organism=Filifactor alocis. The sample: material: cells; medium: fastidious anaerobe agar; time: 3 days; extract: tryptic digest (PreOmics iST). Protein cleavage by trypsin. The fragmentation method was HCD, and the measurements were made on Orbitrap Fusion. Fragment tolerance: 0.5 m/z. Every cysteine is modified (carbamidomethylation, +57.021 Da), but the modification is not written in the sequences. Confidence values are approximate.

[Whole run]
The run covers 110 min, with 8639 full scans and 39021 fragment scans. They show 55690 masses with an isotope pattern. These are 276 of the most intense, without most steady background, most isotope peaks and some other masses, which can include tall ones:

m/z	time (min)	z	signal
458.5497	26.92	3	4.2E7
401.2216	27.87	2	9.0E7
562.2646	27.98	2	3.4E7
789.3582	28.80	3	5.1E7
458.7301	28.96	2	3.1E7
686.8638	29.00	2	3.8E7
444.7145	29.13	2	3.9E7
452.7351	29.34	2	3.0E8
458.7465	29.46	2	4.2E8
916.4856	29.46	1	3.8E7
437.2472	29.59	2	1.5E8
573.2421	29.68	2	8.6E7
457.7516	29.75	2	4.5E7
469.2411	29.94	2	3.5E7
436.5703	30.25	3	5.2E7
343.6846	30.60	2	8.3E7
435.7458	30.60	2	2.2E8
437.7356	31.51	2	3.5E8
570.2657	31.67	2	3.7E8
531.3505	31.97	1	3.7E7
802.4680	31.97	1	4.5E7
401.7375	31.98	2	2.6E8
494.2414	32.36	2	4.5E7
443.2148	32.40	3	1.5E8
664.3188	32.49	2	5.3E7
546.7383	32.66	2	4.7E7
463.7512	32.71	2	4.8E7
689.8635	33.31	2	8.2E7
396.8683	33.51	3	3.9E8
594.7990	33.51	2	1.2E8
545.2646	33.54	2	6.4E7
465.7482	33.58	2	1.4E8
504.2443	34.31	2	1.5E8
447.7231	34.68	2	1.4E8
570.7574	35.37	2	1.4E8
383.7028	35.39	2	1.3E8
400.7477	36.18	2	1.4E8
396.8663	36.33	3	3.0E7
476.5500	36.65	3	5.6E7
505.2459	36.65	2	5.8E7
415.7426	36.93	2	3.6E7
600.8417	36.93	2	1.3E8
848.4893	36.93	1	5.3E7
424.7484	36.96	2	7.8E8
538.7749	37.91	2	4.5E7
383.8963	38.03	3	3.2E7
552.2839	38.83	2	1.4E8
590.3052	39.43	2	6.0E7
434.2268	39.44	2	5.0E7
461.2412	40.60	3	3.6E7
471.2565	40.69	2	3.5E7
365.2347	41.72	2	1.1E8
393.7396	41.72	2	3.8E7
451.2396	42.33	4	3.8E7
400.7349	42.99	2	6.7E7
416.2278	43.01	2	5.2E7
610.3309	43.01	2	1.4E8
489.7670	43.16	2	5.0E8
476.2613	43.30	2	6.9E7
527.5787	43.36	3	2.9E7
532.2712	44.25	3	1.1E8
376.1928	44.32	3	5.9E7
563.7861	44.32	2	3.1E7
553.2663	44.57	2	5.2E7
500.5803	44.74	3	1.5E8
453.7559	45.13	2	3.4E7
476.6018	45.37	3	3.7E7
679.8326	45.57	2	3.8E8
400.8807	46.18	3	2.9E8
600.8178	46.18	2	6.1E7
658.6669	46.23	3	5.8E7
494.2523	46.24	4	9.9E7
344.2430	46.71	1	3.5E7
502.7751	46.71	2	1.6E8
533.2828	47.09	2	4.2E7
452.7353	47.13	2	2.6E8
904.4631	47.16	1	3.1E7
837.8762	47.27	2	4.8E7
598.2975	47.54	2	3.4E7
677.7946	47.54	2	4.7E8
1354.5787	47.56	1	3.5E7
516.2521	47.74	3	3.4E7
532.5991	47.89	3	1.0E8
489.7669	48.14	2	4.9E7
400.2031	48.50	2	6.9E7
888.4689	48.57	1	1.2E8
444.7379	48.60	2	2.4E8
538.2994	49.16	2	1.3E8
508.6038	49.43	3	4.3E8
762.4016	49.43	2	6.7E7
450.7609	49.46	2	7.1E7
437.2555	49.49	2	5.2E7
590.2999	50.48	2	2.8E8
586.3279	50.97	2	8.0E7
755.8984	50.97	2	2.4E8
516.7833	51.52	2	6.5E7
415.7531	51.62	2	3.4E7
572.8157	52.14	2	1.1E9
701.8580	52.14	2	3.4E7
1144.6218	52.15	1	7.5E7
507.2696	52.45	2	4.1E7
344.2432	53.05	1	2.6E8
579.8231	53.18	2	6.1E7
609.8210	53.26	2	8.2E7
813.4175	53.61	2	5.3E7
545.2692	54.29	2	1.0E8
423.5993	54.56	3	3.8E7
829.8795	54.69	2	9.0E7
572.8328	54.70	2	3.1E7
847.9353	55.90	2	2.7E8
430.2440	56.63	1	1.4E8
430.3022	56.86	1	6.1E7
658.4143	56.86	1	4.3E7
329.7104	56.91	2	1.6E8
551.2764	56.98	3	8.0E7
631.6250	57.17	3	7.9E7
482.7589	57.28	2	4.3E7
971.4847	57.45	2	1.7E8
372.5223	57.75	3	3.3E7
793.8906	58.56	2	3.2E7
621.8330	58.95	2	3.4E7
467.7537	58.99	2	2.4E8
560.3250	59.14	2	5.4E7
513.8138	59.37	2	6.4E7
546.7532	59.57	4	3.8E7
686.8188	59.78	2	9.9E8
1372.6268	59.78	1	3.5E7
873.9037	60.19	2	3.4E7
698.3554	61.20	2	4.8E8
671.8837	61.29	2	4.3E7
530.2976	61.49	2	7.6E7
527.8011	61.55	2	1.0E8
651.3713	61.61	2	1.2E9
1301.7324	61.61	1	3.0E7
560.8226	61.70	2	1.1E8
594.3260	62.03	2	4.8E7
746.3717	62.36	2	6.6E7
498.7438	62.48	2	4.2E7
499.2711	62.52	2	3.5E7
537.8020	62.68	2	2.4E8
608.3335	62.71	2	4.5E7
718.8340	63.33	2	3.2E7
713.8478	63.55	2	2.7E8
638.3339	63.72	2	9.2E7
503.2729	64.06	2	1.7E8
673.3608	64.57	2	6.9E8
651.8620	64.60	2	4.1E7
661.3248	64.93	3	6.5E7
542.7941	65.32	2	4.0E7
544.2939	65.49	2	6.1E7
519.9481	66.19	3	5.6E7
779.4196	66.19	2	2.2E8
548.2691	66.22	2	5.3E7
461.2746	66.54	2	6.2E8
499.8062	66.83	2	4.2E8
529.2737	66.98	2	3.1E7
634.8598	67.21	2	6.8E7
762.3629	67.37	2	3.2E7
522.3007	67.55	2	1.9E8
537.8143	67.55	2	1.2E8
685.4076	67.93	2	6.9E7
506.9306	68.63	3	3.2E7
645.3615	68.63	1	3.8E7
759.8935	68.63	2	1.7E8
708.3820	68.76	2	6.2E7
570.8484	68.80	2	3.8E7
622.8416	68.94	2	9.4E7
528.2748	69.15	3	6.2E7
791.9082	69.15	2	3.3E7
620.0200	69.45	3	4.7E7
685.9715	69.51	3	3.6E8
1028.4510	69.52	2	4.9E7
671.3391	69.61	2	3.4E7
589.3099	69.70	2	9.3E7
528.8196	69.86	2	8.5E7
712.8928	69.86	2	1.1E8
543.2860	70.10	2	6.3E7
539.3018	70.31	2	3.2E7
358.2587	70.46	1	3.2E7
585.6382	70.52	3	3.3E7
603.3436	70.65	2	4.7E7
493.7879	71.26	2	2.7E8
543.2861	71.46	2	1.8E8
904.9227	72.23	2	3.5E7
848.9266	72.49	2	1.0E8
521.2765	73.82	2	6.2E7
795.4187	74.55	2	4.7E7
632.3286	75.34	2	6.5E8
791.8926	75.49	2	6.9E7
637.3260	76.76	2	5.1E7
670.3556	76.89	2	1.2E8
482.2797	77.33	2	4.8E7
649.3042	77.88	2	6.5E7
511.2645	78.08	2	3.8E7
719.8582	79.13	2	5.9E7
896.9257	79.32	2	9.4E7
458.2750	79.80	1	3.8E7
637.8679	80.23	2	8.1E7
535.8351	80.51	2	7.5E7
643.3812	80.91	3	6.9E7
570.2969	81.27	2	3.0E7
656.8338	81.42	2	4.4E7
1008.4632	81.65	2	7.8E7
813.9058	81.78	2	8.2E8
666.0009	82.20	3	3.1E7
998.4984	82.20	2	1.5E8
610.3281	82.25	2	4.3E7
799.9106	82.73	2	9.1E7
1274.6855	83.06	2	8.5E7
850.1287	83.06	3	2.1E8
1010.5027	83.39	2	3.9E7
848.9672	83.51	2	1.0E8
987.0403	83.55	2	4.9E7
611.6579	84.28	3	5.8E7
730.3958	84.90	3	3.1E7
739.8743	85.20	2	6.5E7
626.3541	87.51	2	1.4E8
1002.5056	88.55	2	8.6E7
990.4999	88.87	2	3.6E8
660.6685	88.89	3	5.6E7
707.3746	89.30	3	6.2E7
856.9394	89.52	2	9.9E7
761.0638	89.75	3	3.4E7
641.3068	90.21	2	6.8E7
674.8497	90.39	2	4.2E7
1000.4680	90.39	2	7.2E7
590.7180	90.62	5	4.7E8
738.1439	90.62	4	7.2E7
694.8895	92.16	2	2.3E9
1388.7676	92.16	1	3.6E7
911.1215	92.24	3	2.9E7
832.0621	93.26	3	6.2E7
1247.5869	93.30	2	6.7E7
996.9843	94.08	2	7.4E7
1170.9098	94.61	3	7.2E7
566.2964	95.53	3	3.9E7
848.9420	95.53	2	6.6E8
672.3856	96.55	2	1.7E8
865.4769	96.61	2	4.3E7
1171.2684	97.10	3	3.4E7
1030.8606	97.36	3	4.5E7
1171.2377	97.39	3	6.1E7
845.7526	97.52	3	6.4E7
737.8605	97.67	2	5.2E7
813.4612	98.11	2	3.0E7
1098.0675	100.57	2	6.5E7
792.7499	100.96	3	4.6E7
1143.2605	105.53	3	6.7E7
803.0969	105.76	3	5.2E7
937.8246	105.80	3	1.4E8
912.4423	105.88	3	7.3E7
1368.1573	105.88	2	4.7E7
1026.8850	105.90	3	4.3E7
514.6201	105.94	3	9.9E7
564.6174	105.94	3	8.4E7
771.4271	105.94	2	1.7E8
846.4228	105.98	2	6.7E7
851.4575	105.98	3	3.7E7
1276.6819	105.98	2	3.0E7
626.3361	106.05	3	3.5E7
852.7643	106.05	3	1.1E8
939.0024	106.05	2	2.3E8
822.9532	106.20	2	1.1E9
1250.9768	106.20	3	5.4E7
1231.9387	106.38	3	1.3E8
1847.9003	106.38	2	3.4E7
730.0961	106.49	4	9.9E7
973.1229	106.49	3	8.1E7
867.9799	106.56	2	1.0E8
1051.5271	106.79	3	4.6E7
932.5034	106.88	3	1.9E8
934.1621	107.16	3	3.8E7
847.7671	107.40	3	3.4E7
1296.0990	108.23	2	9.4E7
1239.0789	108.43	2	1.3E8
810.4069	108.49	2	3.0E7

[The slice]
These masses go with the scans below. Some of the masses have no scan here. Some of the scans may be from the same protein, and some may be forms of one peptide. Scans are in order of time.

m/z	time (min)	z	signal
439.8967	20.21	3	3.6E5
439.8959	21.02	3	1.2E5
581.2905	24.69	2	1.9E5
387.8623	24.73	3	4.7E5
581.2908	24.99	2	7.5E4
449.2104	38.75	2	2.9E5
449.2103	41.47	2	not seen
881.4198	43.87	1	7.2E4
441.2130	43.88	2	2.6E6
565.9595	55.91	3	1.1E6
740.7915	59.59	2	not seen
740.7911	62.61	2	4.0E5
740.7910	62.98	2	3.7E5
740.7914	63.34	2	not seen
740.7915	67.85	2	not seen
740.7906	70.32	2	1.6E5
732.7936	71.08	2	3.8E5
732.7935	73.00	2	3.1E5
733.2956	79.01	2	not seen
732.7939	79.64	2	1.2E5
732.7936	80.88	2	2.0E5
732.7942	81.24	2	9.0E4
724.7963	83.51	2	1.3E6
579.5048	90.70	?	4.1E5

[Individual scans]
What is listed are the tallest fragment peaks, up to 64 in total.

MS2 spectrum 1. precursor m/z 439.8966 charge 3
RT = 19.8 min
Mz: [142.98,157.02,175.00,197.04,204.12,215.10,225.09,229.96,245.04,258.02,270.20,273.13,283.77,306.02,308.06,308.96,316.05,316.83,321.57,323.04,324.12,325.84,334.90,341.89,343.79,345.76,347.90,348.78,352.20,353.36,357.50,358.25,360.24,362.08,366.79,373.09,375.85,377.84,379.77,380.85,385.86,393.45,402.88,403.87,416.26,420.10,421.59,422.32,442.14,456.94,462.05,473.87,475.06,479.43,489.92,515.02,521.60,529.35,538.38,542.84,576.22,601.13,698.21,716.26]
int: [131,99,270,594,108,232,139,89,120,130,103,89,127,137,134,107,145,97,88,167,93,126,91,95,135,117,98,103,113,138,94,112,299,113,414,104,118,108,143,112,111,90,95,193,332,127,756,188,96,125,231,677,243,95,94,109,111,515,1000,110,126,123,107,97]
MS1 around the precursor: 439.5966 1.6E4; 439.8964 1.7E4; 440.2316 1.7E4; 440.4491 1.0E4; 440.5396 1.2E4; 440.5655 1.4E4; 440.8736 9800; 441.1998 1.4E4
Possible sequences:
1. EIEDVTRDGKR, probability 98%
Fragment ions:
mz,ion
175.00,y1
360.24,y3
366.79,y6++
416.26,y7++
473.87,y8++
538.38,y9++
422.32,b7++
529.35,y9-H2O++
215.10,a2

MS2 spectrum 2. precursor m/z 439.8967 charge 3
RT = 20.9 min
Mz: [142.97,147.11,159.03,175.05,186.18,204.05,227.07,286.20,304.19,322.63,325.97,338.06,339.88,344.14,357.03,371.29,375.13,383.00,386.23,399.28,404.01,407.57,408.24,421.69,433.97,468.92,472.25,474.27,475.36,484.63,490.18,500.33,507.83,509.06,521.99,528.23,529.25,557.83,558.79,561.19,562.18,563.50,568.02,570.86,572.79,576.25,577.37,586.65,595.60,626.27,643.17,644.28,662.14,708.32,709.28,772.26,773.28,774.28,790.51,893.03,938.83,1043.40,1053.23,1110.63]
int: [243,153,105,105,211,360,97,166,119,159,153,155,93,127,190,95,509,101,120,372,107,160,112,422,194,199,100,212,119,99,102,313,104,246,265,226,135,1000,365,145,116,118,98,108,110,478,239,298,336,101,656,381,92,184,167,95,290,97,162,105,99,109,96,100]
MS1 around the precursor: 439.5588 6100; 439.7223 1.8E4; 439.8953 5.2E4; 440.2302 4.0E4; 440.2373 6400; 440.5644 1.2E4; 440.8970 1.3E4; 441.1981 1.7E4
Possible sequences:
1. REIEDVTRDGK, probability 99%
Fragment ions:
mz,ion
147.11,y1
204.05,y2
576.25,y5
338.06,y6++
286.20,b2
399.28,b3
528.23,b4
643.17,b5
322.63,b5++
500.33,b8++
557.83,b9++
433.97,prec-H2O+++
577.37,y5 isotope

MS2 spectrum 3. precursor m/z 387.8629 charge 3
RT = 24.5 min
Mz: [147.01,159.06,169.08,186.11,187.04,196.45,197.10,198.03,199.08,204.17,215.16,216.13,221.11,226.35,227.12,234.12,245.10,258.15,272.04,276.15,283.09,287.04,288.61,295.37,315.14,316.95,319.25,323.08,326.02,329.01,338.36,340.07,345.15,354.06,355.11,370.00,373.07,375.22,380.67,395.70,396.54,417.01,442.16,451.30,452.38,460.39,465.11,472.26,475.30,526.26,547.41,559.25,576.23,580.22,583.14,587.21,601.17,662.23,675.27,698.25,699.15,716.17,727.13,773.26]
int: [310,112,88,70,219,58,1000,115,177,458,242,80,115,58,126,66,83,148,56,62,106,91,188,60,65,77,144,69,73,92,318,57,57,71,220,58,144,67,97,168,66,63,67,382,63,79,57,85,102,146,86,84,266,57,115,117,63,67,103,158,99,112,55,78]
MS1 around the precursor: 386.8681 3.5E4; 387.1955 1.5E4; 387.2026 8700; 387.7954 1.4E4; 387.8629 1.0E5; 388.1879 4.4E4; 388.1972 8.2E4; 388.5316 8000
Compared with scan 1, this peptide measures about 156.10 Da lighter. Moved by the same mass, divided by the ion's charge: that scan's y3 to 204.17 (y2 here), y6++ to 288.61 (y5++ here), y7++ to 338.36 (y6++ here), y8++ to 395.70 (y7++ here), y9++ to 460.39 (y8++ here).
Possible sequences:
1. EIEDVTRDGK, probability 99%
Fragment ions:
mz,ion
147.01,y1
204.17,y2
319.25,y3
475.30,y4
576.23,y5
288.61,y5++
675.27,y6
338.36,y6++
395.70,y7++
460.39,y8++
186.11,y2-H2O
451.30,y8-H2O++
354.06,b3-H2O
215.16,a2

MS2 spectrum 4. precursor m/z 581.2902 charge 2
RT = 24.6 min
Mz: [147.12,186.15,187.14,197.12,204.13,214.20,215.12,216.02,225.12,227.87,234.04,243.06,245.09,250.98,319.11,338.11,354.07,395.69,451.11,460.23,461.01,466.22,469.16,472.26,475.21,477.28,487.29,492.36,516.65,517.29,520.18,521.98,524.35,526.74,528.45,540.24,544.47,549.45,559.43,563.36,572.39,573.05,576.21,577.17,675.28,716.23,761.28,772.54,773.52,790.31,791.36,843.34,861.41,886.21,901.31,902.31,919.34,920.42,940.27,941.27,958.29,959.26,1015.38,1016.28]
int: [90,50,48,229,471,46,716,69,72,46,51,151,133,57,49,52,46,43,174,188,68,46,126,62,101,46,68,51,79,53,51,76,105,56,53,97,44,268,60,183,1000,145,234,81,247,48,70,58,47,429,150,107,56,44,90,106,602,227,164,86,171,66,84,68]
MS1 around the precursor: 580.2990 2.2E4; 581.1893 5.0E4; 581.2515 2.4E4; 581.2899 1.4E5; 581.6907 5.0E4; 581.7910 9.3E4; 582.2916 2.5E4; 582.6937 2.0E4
Same neutral mass as scan 3, in a different charge state and at about the same time. Recurring here: scan 3's y2, y3, y4, y5, y6, y6++, y7++ and y8++.
Possible sequences:
1. EIEDVTRDGK, probability 99%
Fragment ions:
mz,ion
147.12,y1
204.13,y2
319.11,y3
475.21,y4
576.21,y5
675.28,y6
338.11,y6++
790.31,y7
395.69,y7++
919.34,y8
460.23,y8++
516.65,y9++
243.06,b2
843.34,b7
958.29,b8
1015.38,b9
901.31,y8-H2O
902.31,y8-NH3
451.11,y8-H2O++
225.12,b2-H2O
354.07,b3-H2O
469.16,b4-H2O
940.27,b8-H2O
215.12,a2
572.39,prec-H2O++
577.17,y5 isotope
791.36,y7 isotope
920.42,y8 isotope
941.27,b8-H2O isotope
959.26,b8 isotope
1016.28,b9 isotope

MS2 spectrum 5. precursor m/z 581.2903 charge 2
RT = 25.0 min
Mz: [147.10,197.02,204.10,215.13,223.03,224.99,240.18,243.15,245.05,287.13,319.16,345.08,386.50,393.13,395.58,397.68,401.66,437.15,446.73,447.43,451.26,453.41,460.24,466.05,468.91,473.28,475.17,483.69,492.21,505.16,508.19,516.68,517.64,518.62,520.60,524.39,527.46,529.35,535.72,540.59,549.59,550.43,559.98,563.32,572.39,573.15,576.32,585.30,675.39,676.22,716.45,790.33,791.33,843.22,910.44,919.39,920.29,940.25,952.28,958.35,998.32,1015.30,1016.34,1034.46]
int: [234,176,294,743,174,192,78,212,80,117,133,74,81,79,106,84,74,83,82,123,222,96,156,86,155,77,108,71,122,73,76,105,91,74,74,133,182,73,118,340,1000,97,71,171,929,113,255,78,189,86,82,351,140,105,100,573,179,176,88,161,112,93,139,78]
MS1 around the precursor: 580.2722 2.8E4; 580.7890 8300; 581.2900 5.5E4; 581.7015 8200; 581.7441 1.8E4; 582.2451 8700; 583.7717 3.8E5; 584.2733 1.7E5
Same precursor as scan 4 and at about the same time. Shared peaks include scan 4's y2, y3, y4, y5, y6, y7, y8 and y8++.
Possible sequences:
1. EIEDVTRDGK, probability 99%
Fragment ions:
mz,ion
147.10,y1
204.10,y2
319.16,y3
475.17,y4
576.32,y5
675.39,y6
790.33,y7
919.39,y8
460.24,y8++
243.15,b2
958.35,b8
1015.30,b9
215.13,a2
572.39,prec-H2O++
676.22,y6 isotope
791.33,y7 isotope
920.29,y8 isotope

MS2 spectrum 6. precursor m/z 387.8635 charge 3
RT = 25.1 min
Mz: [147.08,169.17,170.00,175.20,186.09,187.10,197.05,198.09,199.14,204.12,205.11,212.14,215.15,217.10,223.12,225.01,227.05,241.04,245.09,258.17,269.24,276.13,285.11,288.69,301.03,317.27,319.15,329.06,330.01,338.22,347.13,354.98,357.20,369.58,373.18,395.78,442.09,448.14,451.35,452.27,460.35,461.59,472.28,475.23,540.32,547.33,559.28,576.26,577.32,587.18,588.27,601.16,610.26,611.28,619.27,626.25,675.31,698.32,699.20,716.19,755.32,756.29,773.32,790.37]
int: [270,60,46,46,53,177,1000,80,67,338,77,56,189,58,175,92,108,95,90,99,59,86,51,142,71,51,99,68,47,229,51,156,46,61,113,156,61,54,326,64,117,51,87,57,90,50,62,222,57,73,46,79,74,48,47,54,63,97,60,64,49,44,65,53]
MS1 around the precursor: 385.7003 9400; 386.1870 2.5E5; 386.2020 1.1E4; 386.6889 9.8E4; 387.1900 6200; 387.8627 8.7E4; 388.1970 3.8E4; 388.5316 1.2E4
The same precursor as scan 3. Shared peaks include that scan's y3, y4, y5, y5++, y6, y6++, y7++ and y8++.
Possible sequences:
1. EIEDVTRDGK, probability 99%
Fragment ions:
mz,ion
147.08,y1
204.12,y2
319.15,y3
475.23,y4
576.26,y5
288.69,y5++
675.31,y6
338.22,y6++
790.37,y7
395.78,y7++
460.35,y8++
451.35,y8-H2O++
225.01,b2-H2O
215.15,a2
577.32,y5 isotope

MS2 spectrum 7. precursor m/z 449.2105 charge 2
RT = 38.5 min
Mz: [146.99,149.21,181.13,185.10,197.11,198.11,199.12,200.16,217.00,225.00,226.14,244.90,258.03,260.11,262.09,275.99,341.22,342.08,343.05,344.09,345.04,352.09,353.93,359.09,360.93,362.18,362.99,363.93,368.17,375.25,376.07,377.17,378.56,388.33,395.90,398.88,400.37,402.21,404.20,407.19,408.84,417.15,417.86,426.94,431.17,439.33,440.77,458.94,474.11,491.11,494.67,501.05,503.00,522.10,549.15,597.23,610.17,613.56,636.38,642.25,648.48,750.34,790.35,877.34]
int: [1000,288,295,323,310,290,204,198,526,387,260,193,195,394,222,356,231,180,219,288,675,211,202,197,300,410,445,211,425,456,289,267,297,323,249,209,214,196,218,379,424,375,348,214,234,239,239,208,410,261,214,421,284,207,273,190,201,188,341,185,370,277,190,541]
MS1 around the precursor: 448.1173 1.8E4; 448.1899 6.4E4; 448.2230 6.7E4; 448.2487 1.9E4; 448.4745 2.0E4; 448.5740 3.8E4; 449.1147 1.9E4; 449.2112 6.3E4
Possible sequences:
1. M(ox)NNDFLK, probability 99%
Fragment ions:
mz,ion
146.99,y1
260.11,y2
407.19,y3
522.10,y4
636.38,y5
750.34,y6
262.09,b2
491.11,b4
244.90,b2-NH3
359.09,b3-NH3

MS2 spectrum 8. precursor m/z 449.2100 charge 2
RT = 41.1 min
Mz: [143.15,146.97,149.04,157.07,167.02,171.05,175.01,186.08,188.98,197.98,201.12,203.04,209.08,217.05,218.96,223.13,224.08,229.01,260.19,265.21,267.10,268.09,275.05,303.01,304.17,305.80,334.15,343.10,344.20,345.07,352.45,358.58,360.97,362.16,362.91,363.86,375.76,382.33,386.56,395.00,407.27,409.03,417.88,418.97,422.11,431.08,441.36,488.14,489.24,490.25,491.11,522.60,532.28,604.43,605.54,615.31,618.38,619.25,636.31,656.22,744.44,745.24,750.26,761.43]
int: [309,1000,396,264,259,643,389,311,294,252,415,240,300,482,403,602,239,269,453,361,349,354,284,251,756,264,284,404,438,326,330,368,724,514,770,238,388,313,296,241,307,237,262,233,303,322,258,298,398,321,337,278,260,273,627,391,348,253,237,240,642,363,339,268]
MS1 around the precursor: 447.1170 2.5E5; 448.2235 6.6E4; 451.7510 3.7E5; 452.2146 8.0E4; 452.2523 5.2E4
The same precursor as scan 7, but 3 min later. Shared peaks include scan 7's b4, y1, y2, y3, y5 and y6.
Possible sequences:
1. M(ox)NNDFLK, probability 90%
Fragment ions:
mz,ion
146.97,y1
260.19,y2
407.27,y3
636.31,y5
750.26,y6
491.11,b4

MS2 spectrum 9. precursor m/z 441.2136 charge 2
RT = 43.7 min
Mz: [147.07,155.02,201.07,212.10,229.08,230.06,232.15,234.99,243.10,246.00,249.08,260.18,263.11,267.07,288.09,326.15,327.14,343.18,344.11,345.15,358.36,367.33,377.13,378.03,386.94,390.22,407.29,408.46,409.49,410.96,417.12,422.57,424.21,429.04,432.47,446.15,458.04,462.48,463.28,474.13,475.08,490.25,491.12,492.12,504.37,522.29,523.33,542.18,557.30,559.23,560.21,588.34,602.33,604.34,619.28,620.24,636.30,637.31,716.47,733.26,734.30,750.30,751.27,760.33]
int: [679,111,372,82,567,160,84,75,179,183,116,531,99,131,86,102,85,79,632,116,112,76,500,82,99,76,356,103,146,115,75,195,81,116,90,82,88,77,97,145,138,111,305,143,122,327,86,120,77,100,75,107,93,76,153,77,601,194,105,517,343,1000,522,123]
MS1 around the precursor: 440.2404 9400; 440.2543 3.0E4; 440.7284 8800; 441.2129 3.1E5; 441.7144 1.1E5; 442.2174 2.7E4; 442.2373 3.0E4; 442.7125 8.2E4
Relative to scan 8, the neutral mass is about 15.99 Da lighter. Shared peaks include that scan's y1, y2, y3, y5 and y6.
Possible sequences:
1. MNNDFLK, probability 99%
Fragment ions:
mz,ion
147.07,y1
260.18,y2
407.29,y3
522.29,y4
636.30,y5
750.30,y6
246.00,b2
243.10,y2-NH3
390.22,y3-NH3
619.28,y5-NH3
229.08,b2-NH3
343.18,b3-NH3
432.47,prec-H2O++
408.46,y3 isotope
523.33,y4 isotope
620.24,y5-NH3 isotope
637.31,y5 isotope
751.27,y6 isotope

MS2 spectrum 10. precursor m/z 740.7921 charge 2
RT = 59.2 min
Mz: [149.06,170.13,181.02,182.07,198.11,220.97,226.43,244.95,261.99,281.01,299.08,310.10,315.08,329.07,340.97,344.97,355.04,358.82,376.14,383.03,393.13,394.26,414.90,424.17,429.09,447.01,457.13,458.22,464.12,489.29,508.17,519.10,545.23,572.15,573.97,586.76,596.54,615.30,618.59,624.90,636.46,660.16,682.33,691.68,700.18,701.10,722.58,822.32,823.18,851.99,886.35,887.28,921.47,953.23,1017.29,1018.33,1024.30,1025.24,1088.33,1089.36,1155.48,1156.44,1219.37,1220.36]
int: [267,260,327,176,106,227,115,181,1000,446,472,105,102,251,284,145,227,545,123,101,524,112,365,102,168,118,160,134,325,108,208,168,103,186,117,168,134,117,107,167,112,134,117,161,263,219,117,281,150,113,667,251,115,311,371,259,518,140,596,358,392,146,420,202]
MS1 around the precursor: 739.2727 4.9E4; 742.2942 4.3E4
Possible sequences:
1. NM(ox)MAMWQDM(ox)YK, probability 99%
Fragment ions:
mz,ion
310.10,y2
457.13,y3
572.15,y4
700.18,y5
886.35,y6
1017.29,y7
1088.33,y8
1219.37,y9
261.99,b2
393.13,b3
464.12,b4
1024.30,b8
244.95,b2-NH3
447.01,b4-NH3
394.26,b3 isotope
887.28,y6 isotope
1018.33,y7 isotope
1025.24,b8 isotope
1089.36,y8 isotope
1220.36,y9 isotope

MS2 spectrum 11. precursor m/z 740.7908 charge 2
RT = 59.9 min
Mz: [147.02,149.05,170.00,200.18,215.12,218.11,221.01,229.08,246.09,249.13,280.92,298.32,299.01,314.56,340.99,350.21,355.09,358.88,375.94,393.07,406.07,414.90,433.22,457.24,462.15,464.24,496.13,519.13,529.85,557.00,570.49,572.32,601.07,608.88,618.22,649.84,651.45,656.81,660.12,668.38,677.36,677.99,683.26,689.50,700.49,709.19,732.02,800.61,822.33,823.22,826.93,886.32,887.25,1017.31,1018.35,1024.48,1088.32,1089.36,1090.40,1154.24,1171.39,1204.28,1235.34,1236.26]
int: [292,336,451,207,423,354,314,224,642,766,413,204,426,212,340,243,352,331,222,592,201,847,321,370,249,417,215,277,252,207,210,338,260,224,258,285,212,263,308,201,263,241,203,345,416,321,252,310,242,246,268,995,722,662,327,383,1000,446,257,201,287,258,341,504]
Same precursor as scan 10. A modification may sit on another residue here, which would move the fragments between the two sites. Recurring here: scan 10's b4, b8, y3, y4, y5, y6, y7 and y8.
Possible sequences:
1. NMM(ox)AMWQDM(ox)YK, probability 99%
Fragment ions:
mz,ion
147.02,y1
457.24,y3
572.32,y4
700.49,y5
886.32,y6
1017.31,y7
1088.32,y8
1235.34,y9
618.22,y9++
246.09,b2
393.07,b3
464.24,b4
1024.48,b8
1171.39,b9
683.26,y5-NH3
229.08,b2-NH3
375.94,b3-NH3
1154.24,b9-NH3
218.11,a2
732.02,prec-H2O++
887.25,y6 isotope
1018.35,y7 isotope
1089.36,y8 isotope

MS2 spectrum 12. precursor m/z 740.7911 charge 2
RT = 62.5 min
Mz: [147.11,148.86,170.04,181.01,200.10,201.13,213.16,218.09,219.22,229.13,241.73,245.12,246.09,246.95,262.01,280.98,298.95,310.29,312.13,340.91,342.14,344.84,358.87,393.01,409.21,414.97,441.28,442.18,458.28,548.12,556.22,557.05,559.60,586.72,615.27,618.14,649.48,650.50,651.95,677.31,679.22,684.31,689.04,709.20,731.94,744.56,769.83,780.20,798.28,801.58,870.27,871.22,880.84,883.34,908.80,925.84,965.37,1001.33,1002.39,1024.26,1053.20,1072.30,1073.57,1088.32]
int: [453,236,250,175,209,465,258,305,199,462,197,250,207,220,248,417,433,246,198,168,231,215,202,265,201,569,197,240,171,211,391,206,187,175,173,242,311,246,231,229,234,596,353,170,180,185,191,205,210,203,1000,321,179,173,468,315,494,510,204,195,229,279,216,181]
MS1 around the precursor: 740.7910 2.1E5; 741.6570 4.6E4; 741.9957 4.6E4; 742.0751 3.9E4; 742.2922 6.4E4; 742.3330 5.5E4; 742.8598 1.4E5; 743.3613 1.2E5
Same precursor as scan 11, but 3 min later. A modification may sit on another residue here, which would move the fragments between the two sites. Recurring here: scan 11's b3, y1 and y8.
Possible sequences:
1. NMM(ox)AM(ox)WQDMYK, probability 60%
2. NM(ox)M(ox)AMWQDMYK, probability 35%
Fragment ions under the best match:
mz,ion
147.11,y1
310.29,y2
441.28,y3
556.22,y4
684.31,y5
870.27,y6
1088.32,y8
393.01,b3
229.13,b2-NH3
780.20,b6-NH3
218.09,a2
731.94,prec-H2O++
871.22,y6 isotope

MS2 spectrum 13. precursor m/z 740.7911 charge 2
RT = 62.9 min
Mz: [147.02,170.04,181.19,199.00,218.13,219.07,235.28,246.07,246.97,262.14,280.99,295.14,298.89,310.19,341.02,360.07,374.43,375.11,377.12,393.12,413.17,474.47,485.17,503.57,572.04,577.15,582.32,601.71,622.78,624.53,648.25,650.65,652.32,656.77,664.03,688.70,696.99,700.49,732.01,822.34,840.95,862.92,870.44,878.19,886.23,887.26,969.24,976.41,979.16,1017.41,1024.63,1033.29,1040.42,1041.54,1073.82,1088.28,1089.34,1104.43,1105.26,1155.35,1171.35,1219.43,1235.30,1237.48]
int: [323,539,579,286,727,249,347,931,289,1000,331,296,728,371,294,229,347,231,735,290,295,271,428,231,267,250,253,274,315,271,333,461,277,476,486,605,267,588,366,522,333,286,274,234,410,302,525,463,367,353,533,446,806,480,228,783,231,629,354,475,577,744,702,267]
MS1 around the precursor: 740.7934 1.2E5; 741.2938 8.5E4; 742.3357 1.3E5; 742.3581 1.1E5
Same precursor as scan 11, but 3 min later. A modification may sit on another residue here, which would move the fragments between the two sites. Shared peaks include that scan's b2, b9, y1, y4, y5, y6 and y9.
Possible sequences:
1. NMMAM(ox)WQDM(ox)YK, probability 60%
2. NM(ox)MAMWQDM(ox)YK, probability 25%
3. NMM(ox)AMWQDM(ox)YK, probability 15%
Fragment ions under the best match:
mz,ion
147.02,y1
310.19,y2
572.04,y4
700.49,y5
886.23,y6
1033.29,y7
1104.43,y8
1235.30,y9
246.07,b2
377.12,b3
1171.35,b9
360.07,b3-NH3
577.15,b5-H2O
218.13,a2
732.01,prec-H2O++
1105.26,y8 isotope

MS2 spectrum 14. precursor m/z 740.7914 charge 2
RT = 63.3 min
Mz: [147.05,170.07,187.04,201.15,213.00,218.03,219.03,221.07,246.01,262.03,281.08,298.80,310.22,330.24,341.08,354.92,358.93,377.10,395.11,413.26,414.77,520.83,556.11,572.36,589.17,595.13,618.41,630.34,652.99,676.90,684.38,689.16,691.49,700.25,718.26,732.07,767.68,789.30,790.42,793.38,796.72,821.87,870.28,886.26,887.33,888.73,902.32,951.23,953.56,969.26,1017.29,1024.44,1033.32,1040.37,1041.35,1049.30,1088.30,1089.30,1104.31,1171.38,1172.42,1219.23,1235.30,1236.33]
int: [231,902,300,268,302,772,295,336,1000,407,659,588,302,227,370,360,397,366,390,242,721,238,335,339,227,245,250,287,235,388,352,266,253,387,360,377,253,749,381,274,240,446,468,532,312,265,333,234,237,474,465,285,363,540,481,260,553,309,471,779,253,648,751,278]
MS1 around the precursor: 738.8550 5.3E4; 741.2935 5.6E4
The same precursor as scan 11, but 3 min later. A modification may sit on another residue here, which would move the fragments between the two sites. Recurring here: scan 11's b2, b9, y1, y5, y6, y9 and y9++.
Possible sequences:
1. NMMAM(ox)WQDM(ox)YK, probability 90%
Fragment ions:
mz,ion
147.05,y1
310.22,y2
700.25,y5
886.26,y6
1033.32,y7
1104.31,y8
1235.30,y9
618.41,y9++
246.01,b2
377.10,b3
595.13,b5
1171.38,b9
218.03,a2
732.07,prec-H2O++
887.33,y6 isotope
1172.42,b9 isotope
1236.33,y9 isotope

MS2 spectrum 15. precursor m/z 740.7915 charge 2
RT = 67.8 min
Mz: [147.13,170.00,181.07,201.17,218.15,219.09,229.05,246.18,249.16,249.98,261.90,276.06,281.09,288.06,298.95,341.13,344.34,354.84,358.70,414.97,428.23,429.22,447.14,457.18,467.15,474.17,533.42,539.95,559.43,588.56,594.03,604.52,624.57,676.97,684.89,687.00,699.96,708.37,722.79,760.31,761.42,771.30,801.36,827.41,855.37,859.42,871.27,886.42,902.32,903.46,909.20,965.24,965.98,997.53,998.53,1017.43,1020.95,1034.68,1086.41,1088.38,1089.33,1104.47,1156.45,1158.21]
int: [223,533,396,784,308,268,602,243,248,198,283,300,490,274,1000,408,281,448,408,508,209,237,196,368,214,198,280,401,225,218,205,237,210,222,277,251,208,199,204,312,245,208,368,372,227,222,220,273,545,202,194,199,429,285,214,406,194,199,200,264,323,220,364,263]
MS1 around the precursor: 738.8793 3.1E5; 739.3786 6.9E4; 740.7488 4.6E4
Same precursor as scan 14, but 5 min later. A modification may sit on another residue here, which would move the fragments between the two sites. The peaks in common include that scan's b2, y1 and y6.
Possible sequences:
1. NMM(ox)AMWQDM(ox)YK, probability 70%
2. NM(ox)MAMWQDM(ox)YK, probability 15%
Fragment ions under the best match:
mz,ion
147.13,y1
457.18,y3
886.42,y6
1017.43,y7
1088.38,y8
246.18,b2
909.20,b7
229.05,b2-NH3
447.14,b4-NH3
218.15,a2

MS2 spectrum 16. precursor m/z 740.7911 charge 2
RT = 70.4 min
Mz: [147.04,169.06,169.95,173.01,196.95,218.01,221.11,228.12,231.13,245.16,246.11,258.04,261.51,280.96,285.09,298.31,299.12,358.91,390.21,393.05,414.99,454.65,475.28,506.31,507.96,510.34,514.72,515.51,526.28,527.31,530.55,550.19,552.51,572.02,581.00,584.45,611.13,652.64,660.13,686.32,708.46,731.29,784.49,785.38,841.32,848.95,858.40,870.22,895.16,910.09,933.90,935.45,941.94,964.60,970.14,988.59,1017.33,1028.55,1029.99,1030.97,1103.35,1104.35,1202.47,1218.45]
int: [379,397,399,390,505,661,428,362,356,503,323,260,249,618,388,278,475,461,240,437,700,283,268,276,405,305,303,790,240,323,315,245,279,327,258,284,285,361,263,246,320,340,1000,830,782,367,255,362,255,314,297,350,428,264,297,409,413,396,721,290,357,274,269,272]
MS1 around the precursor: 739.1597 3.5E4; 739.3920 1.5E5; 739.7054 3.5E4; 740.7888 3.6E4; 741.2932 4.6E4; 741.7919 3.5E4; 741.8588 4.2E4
The same precursor as scan 11, but 10 min later. A modification may sit on another residue here, which would move the fragments between the two sites. Recurring here: that scan's b3, y1 and y7.
Possible sequences:
1. NMM(ox)AM(ox)WQDMYK, probability 65%
2. NM(ox)MAM(ox)WQDMYK, probability 10%
3. NMM(ox)AMWQDM(ox)YK, probability 10%
Fragment ions under the best match:
mz,ion
147.04,y1
870.22,y6
1017.33,y7
393.05,b3
611.13,b5
1218.45,y9-NH3
228.12,b2-H2O
218.01,a2

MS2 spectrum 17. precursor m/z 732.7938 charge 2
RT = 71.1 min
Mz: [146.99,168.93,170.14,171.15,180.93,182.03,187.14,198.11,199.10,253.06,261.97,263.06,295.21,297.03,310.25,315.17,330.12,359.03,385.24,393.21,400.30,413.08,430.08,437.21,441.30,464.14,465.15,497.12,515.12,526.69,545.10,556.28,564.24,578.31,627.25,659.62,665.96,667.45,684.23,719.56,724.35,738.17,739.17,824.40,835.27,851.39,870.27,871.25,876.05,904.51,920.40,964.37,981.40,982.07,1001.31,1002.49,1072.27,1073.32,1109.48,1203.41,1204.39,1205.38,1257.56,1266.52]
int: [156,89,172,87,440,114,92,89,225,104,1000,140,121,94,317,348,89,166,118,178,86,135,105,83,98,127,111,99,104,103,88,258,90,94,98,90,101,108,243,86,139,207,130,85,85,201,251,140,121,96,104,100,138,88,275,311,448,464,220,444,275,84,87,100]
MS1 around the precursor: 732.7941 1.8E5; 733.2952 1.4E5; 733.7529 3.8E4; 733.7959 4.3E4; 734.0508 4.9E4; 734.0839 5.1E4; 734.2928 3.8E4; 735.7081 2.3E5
Compared with scan 11, the neutral mass is about 15.99 Da lighter. The peaks in common include that scan's b4 and y1. Shifted by that mass: scan 11's y4 to 556.28, y5 to 684.23, y6 to 870.27, y7 to 1001.31, y8 to 1072.27.
Possible sequences:
1. NM(ox)MAMWQDMYK, probability 98%
Fragment ions:
mz,ion
146.99,y1
310.25,y2
556.28,y4
684.23,y5
870.27,y6
1001.31,y7
1072.27,y8
1203.41,y9
261.97,b2
464.14,b4
871.25,y6 isotope
1204.39,y9 isotope

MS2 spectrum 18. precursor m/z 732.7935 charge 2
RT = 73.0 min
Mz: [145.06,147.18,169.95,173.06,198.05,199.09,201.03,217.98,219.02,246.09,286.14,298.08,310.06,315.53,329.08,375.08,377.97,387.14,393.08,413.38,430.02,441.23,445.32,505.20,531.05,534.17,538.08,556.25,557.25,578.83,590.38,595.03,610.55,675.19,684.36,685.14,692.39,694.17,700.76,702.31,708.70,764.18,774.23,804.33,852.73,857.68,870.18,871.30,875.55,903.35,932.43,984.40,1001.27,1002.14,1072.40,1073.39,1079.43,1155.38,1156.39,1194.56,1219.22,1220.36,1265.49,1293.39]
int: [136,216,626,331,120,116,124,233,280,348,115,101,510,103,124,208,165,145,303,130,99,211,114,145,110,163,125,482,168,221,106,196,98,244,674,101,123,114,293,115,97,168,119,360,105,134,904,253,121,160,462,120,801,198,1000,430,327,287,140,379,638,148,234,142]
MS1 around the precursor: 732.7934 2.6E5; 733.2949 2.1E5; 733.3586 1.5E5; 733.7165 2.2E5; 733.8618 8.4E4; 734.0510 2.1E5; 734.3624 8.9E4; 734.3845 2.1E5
Same precursor as scan 17, but 2 min later. A modification may sit on another residue here, which would move the fragments between the two sites. Shared peaks include scan 17's y1, y2, y4, y5, y6, y7 and y8.
Possible sequences:
1. NMM(ox)AMWQDMYK, probability 99%
Fragment ions:
mz,ion
147.18,y1
310.06,y2
441.23,y3
556.25,y4
684.36,y5
870.18,y6
1001.27,y7
1072.40,y8
1219.22,y9
610.55,y9++
246.09,b2
393.08,b3
595.03,b5
1155.38,b9
984.40,y7-NH3
375.08,b3-H2O
764.18,b6-NH3
217.98,a2
557.25,y4 isotope
871.30,y6 isotope
1002.14,y7 isotope
1073.39,y8 isotope
1156.39,b9 isotope
1220.36,y9 isotope

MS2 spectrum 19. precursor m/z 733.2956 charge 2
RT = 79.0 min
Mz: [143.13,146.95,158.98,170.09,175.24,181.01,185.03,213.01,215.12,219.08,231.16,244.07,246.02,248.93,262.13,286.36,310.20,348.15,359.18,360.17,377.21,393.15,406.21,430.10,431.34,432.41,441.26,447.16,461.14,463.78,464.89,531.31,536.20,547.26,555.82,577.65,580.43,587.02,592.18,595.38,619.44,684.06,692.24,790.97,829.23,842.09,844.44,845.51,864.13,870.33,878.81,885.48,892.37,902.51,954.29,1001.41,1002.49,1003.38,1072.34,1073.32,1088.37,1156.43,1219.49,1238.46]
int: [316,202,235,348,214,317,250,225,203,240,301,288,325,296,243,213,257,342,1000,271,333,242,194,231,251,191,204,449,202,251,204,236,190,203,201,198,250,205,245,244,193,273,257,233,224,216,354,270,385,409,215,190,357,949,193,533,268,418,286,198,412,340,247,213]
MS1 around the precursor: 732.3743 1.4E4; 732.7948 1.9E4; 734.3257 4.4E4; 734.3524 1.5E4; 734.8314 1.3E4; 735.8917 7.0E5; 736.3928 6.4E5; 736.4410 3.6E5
Possible sequences:
1. NMM(ox)AMWQDMYK picked at isotope +1, probability 65%
2. NMMAM(ox)WQDMYK picked at isotope +1, probability 25%
3. NM(ox)MAMWQDMYK picked at isotope +1, probability 5%
Fragment ions under the best match:
mz,ion
146.95,y1
310.20,y2
441.26,y3
870.33,y6
1001.41,y7
1072.34,y8
1219.49,y9
246.02,b2
393.15,b3
447.16,b4-NH3
158.98,W immonium
1002.49,y7 isotope
1073.32,y8 isotope

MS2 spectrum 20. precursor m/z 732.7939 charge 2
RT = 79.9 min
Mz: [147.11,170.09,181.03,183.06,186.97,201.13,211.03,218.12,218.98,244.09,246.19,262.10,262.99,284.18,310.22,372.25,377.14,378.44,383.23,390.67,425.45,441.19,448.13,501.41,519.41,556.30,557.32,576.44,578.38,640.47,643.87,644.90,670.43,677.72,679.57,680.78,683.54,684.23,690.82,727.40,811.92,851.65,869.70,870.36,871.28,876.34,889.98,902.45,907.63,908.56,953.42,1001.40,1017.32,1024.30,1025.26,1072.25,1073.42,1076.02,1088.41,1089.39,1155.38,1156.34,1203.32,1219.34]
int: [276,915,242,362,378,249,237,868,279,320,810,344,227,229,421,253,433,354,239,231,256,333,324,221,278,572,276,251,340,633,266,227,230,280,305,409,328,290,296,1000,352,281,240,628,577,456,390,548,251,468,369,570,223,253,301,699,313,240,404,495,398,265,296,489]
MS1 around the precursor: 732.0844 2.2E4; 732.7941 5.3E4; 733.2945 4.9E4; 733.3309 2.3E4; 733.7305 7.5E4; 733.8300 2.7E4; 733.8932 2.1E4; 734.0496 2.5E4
The same precursor as scan 17, but 9 min later. A modification may sit on another residue here, which would move the fragments between the two sites. Recurring here: that scan's y1, y2, y4, y5 and y6.
Possible sequences:
1. NMMAM(ox)WQDMYK, probability 98%
Fragment ions:
mz,ion
147.11,y1
310.22,y2
441.19,y3
556.30,y4
684.23,y5
870.36,y6
1017.32,y7
1088.41,y8
1219.34,y9
246.19,b2
377.14,b3
448.13,b4
1024.30,b8
1155.38,b9
218.12,a2
557.32,y4 isotope
1156.34,b9 isotope

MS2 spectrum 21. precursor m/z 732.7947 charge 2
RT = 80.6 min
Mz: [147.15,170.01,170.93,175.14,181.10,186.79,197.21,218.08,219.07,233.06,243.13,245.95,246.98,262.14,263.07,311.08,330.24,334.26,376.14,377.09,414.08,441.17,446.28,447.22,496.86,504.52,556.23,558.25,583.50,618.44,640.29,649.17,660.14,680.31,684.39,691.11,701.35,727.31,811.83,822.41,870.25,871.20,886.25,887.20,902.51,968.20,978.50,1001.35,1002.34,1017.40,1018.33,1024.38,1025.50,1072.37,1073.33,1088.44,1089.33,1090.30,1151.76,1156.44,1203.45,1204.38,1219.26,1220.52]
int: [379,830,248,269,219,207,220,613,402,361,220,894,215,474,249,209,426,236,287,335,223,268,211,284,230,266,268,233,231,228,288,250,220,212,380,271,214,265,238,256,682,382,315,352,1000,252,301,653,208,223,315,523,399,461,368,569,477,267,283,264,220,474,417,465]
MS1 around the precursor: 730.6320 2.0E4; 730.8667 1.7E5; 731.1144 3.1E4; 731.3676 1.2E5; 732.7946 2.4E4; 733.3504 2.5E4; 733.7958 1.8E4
The same precursor as scan 20. A modification may sit on another residue here, which would move the fragments between the two sites. Shared peaks include that scan's b8, y1, y3, y4, y5 and y6.
Possible sequences:
1. NM(ox)MAMWQDMYK, probability 50%
2. NMM(ox)AMWQDMYK, probability 35%
3. NMMAM(ox)WQDMYK, probability 10%
Fragment ions under the best match:
mz,ion
147.15,y1
441.17,y3
556.23,y4
684.39,y5
870.25,y6
1001.35,y7
1072.37,y8
1203.45,y9
262.14,b2
1024.38,b8
376.14,b3-NH3
446.28,b4-H2O
447.22,b4-NH3
871.20,y6 isotope
1002.34,y7 isotope
1025.50,b8 isotope
1073.33,y8 isotope

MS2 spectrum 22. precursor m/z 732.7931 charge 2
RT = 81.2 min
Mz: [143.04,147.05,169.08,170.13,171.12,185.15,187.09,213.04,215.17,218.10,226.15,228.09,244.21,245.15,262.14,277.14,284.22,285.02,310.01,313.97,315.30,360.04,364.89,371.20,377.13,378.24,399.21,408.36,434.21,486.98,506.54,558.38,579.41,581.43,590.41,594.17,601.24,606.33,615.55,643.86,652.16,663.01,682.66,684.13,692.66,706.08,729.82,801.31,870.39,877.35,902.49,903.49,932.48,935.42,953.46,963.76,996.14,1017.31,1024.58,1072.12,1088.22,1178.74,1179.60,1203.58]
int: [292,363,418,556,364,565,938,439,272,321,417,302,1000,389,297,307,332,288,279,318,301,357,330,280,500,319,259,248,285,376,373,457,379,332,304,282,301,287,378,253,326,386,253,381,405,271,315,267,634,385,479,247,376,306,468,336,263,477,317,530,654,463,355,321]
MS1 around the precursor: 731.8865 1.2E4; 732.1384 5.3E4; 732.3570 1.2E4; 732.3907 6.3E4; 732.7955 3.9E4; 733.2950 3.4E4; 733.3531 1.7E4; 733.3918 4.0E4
The same precursor as scan 18, but 8 min later. A modification may sit on another residue here, which would move the fragments between the two sites. Shared peaks include that scan's y1, y2, y5 and y6.
Possible sequences:
1. NMMAM(ox)WQDMYK, probability 70%
2. NM(ox)MAMWQDMYK, probability 25%
Fragment ions under the best match:
mz,ion
147.05,y1
310.01,y2
684.13,y5
870.39,y6
1017.31,y7
1088.22,y8
377.13,b3
228.09,b2-H2O
360.04,b3-NH3
218.10,a2

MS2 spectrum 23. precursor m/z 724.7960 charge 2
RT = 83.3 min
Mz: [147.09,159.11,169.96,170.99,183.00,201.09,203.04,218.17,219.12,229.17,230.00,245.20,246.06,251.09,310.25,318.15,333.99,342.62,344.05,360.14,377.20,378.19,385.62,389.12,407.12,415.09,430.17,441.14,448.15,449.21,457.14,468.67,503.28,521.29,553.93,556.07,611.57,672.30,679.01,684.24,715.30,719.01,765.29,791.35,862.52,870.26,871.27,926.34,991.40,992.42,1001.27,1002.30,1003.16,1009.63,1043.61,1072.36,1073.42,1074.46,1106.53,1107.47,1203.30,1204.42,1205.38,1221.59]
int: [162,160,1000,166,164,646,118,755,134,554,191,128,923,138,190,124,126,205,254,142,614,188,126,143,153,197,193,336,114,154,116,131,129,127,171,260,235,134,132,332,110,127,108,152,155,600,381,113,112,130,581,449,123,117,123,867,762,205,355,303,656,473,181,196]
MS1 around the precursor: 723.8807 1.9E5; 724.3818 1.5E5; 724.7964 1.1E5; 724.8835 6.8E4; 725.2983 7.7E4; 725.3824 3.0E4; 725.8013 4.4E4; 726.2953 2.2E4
Compared with scan 18, the neutral mass is about 15.99 Da lighter. The peaks in common include scan 18's y1, y2, y3, y4, y5, y6, y7 and y8. Moved by the same mass: scan 18's b3 to 377.20, y9 to 1203.30.
Possible sequences:
1. NMMAMWQDMYK, probability 99%
Fragment ions:
mz,ion
147.09,y1
310.25,y2
441.14,y3
556.07,y4
684.24,y5
342.62,y5++
870.26,y6
1001.27,y7
1072.36,y8
1203.30,y9
246.06,b2
377.20,b3
448.15,b4
765.29,b6
360.14,b3-NH3
430.17,b4-H2O
991.40,b8-NH3
218.17,a2
159.11,W immonium
378.19,b3 isotope
871.27,y6 isotope
1002.30,y7 isotope
1204.42,y9 isotope

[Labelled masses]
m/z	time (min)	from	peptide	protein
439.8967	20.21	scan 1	EIEDVTRDGKR	rpsC
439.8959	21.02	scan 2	REIEDVTRDGK	rpsC
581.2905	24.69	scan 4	EIEDVTRDGK	rpsC
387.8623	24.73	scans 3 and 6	EIEDVTRDGK	rpsC
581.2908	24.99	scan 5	EIEDVTRDGK	rpsC
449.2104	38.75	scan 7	M(ox)NNDFLK	phaE
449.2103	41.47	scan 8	M(ox)NNDFLK	phaE
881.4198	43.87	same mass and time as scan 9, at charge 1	MNNDFLK	phaE
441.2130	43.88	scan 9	MNNDFLK	phaE
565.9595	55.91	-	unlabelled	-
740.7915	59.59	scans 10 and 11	NMM(ox)AMWQDM(ox)YK	phaE
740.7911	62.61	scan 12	NMM(ox)AM(ox)WQDMYK (site uncertain)	phaE
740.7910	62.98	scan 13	NMMAM(ox)WQDM(ox)YK (site uncertain)	phaE
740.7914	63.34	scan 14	NMMAM(ox)WQDM(ox)YK	phaE
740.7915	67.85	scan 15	NMM(ox)AMWQDM(ox)YK (site uncertain)	phaE
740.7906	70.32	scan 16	NMM(ox)AM(ox)WQDMYK (site uncertain)	phaE
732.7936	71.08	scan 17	NM(ox)MAMWQDMYK	phaE
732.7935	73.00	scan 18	NMM(ox)AMWQDMYK	phaE
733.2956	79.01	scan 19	NMM(ox)AMWQDMYK picked at isotope +1 (site uncertain)	phaE
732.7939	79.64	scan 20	NMMAM(ox)WQDMYK	phaE
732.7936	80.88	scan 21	NM(ox)MAMWQDMYK (site uncertain)	phaE
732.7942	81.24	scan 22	NMMAM(ox)WQDMYK (site uncertain)	phaE
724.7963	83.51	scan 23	NMMAMWQDMYK	phaE
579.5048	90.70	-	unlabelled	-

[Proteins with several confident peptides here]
- Scans 1, 2, 3, 4, 5 and 6: 3 peptides of Small ribosomal subunit protein uS3 (rpsC, D6GQ66). These scans cover residues 217-228 of its 265 residues.
- Scans 7, 8, 9, 10, 11, 12, 13, 14, 15, 16, 17, 18, 19, 20, 21, 22 and 23: 2 peptides of Poly(3-hydroxyalkanoate) polymerase subunit PhaE (phaE, D6GU10). These scans cover residues 1-7 and 15-25 of its 397 residues.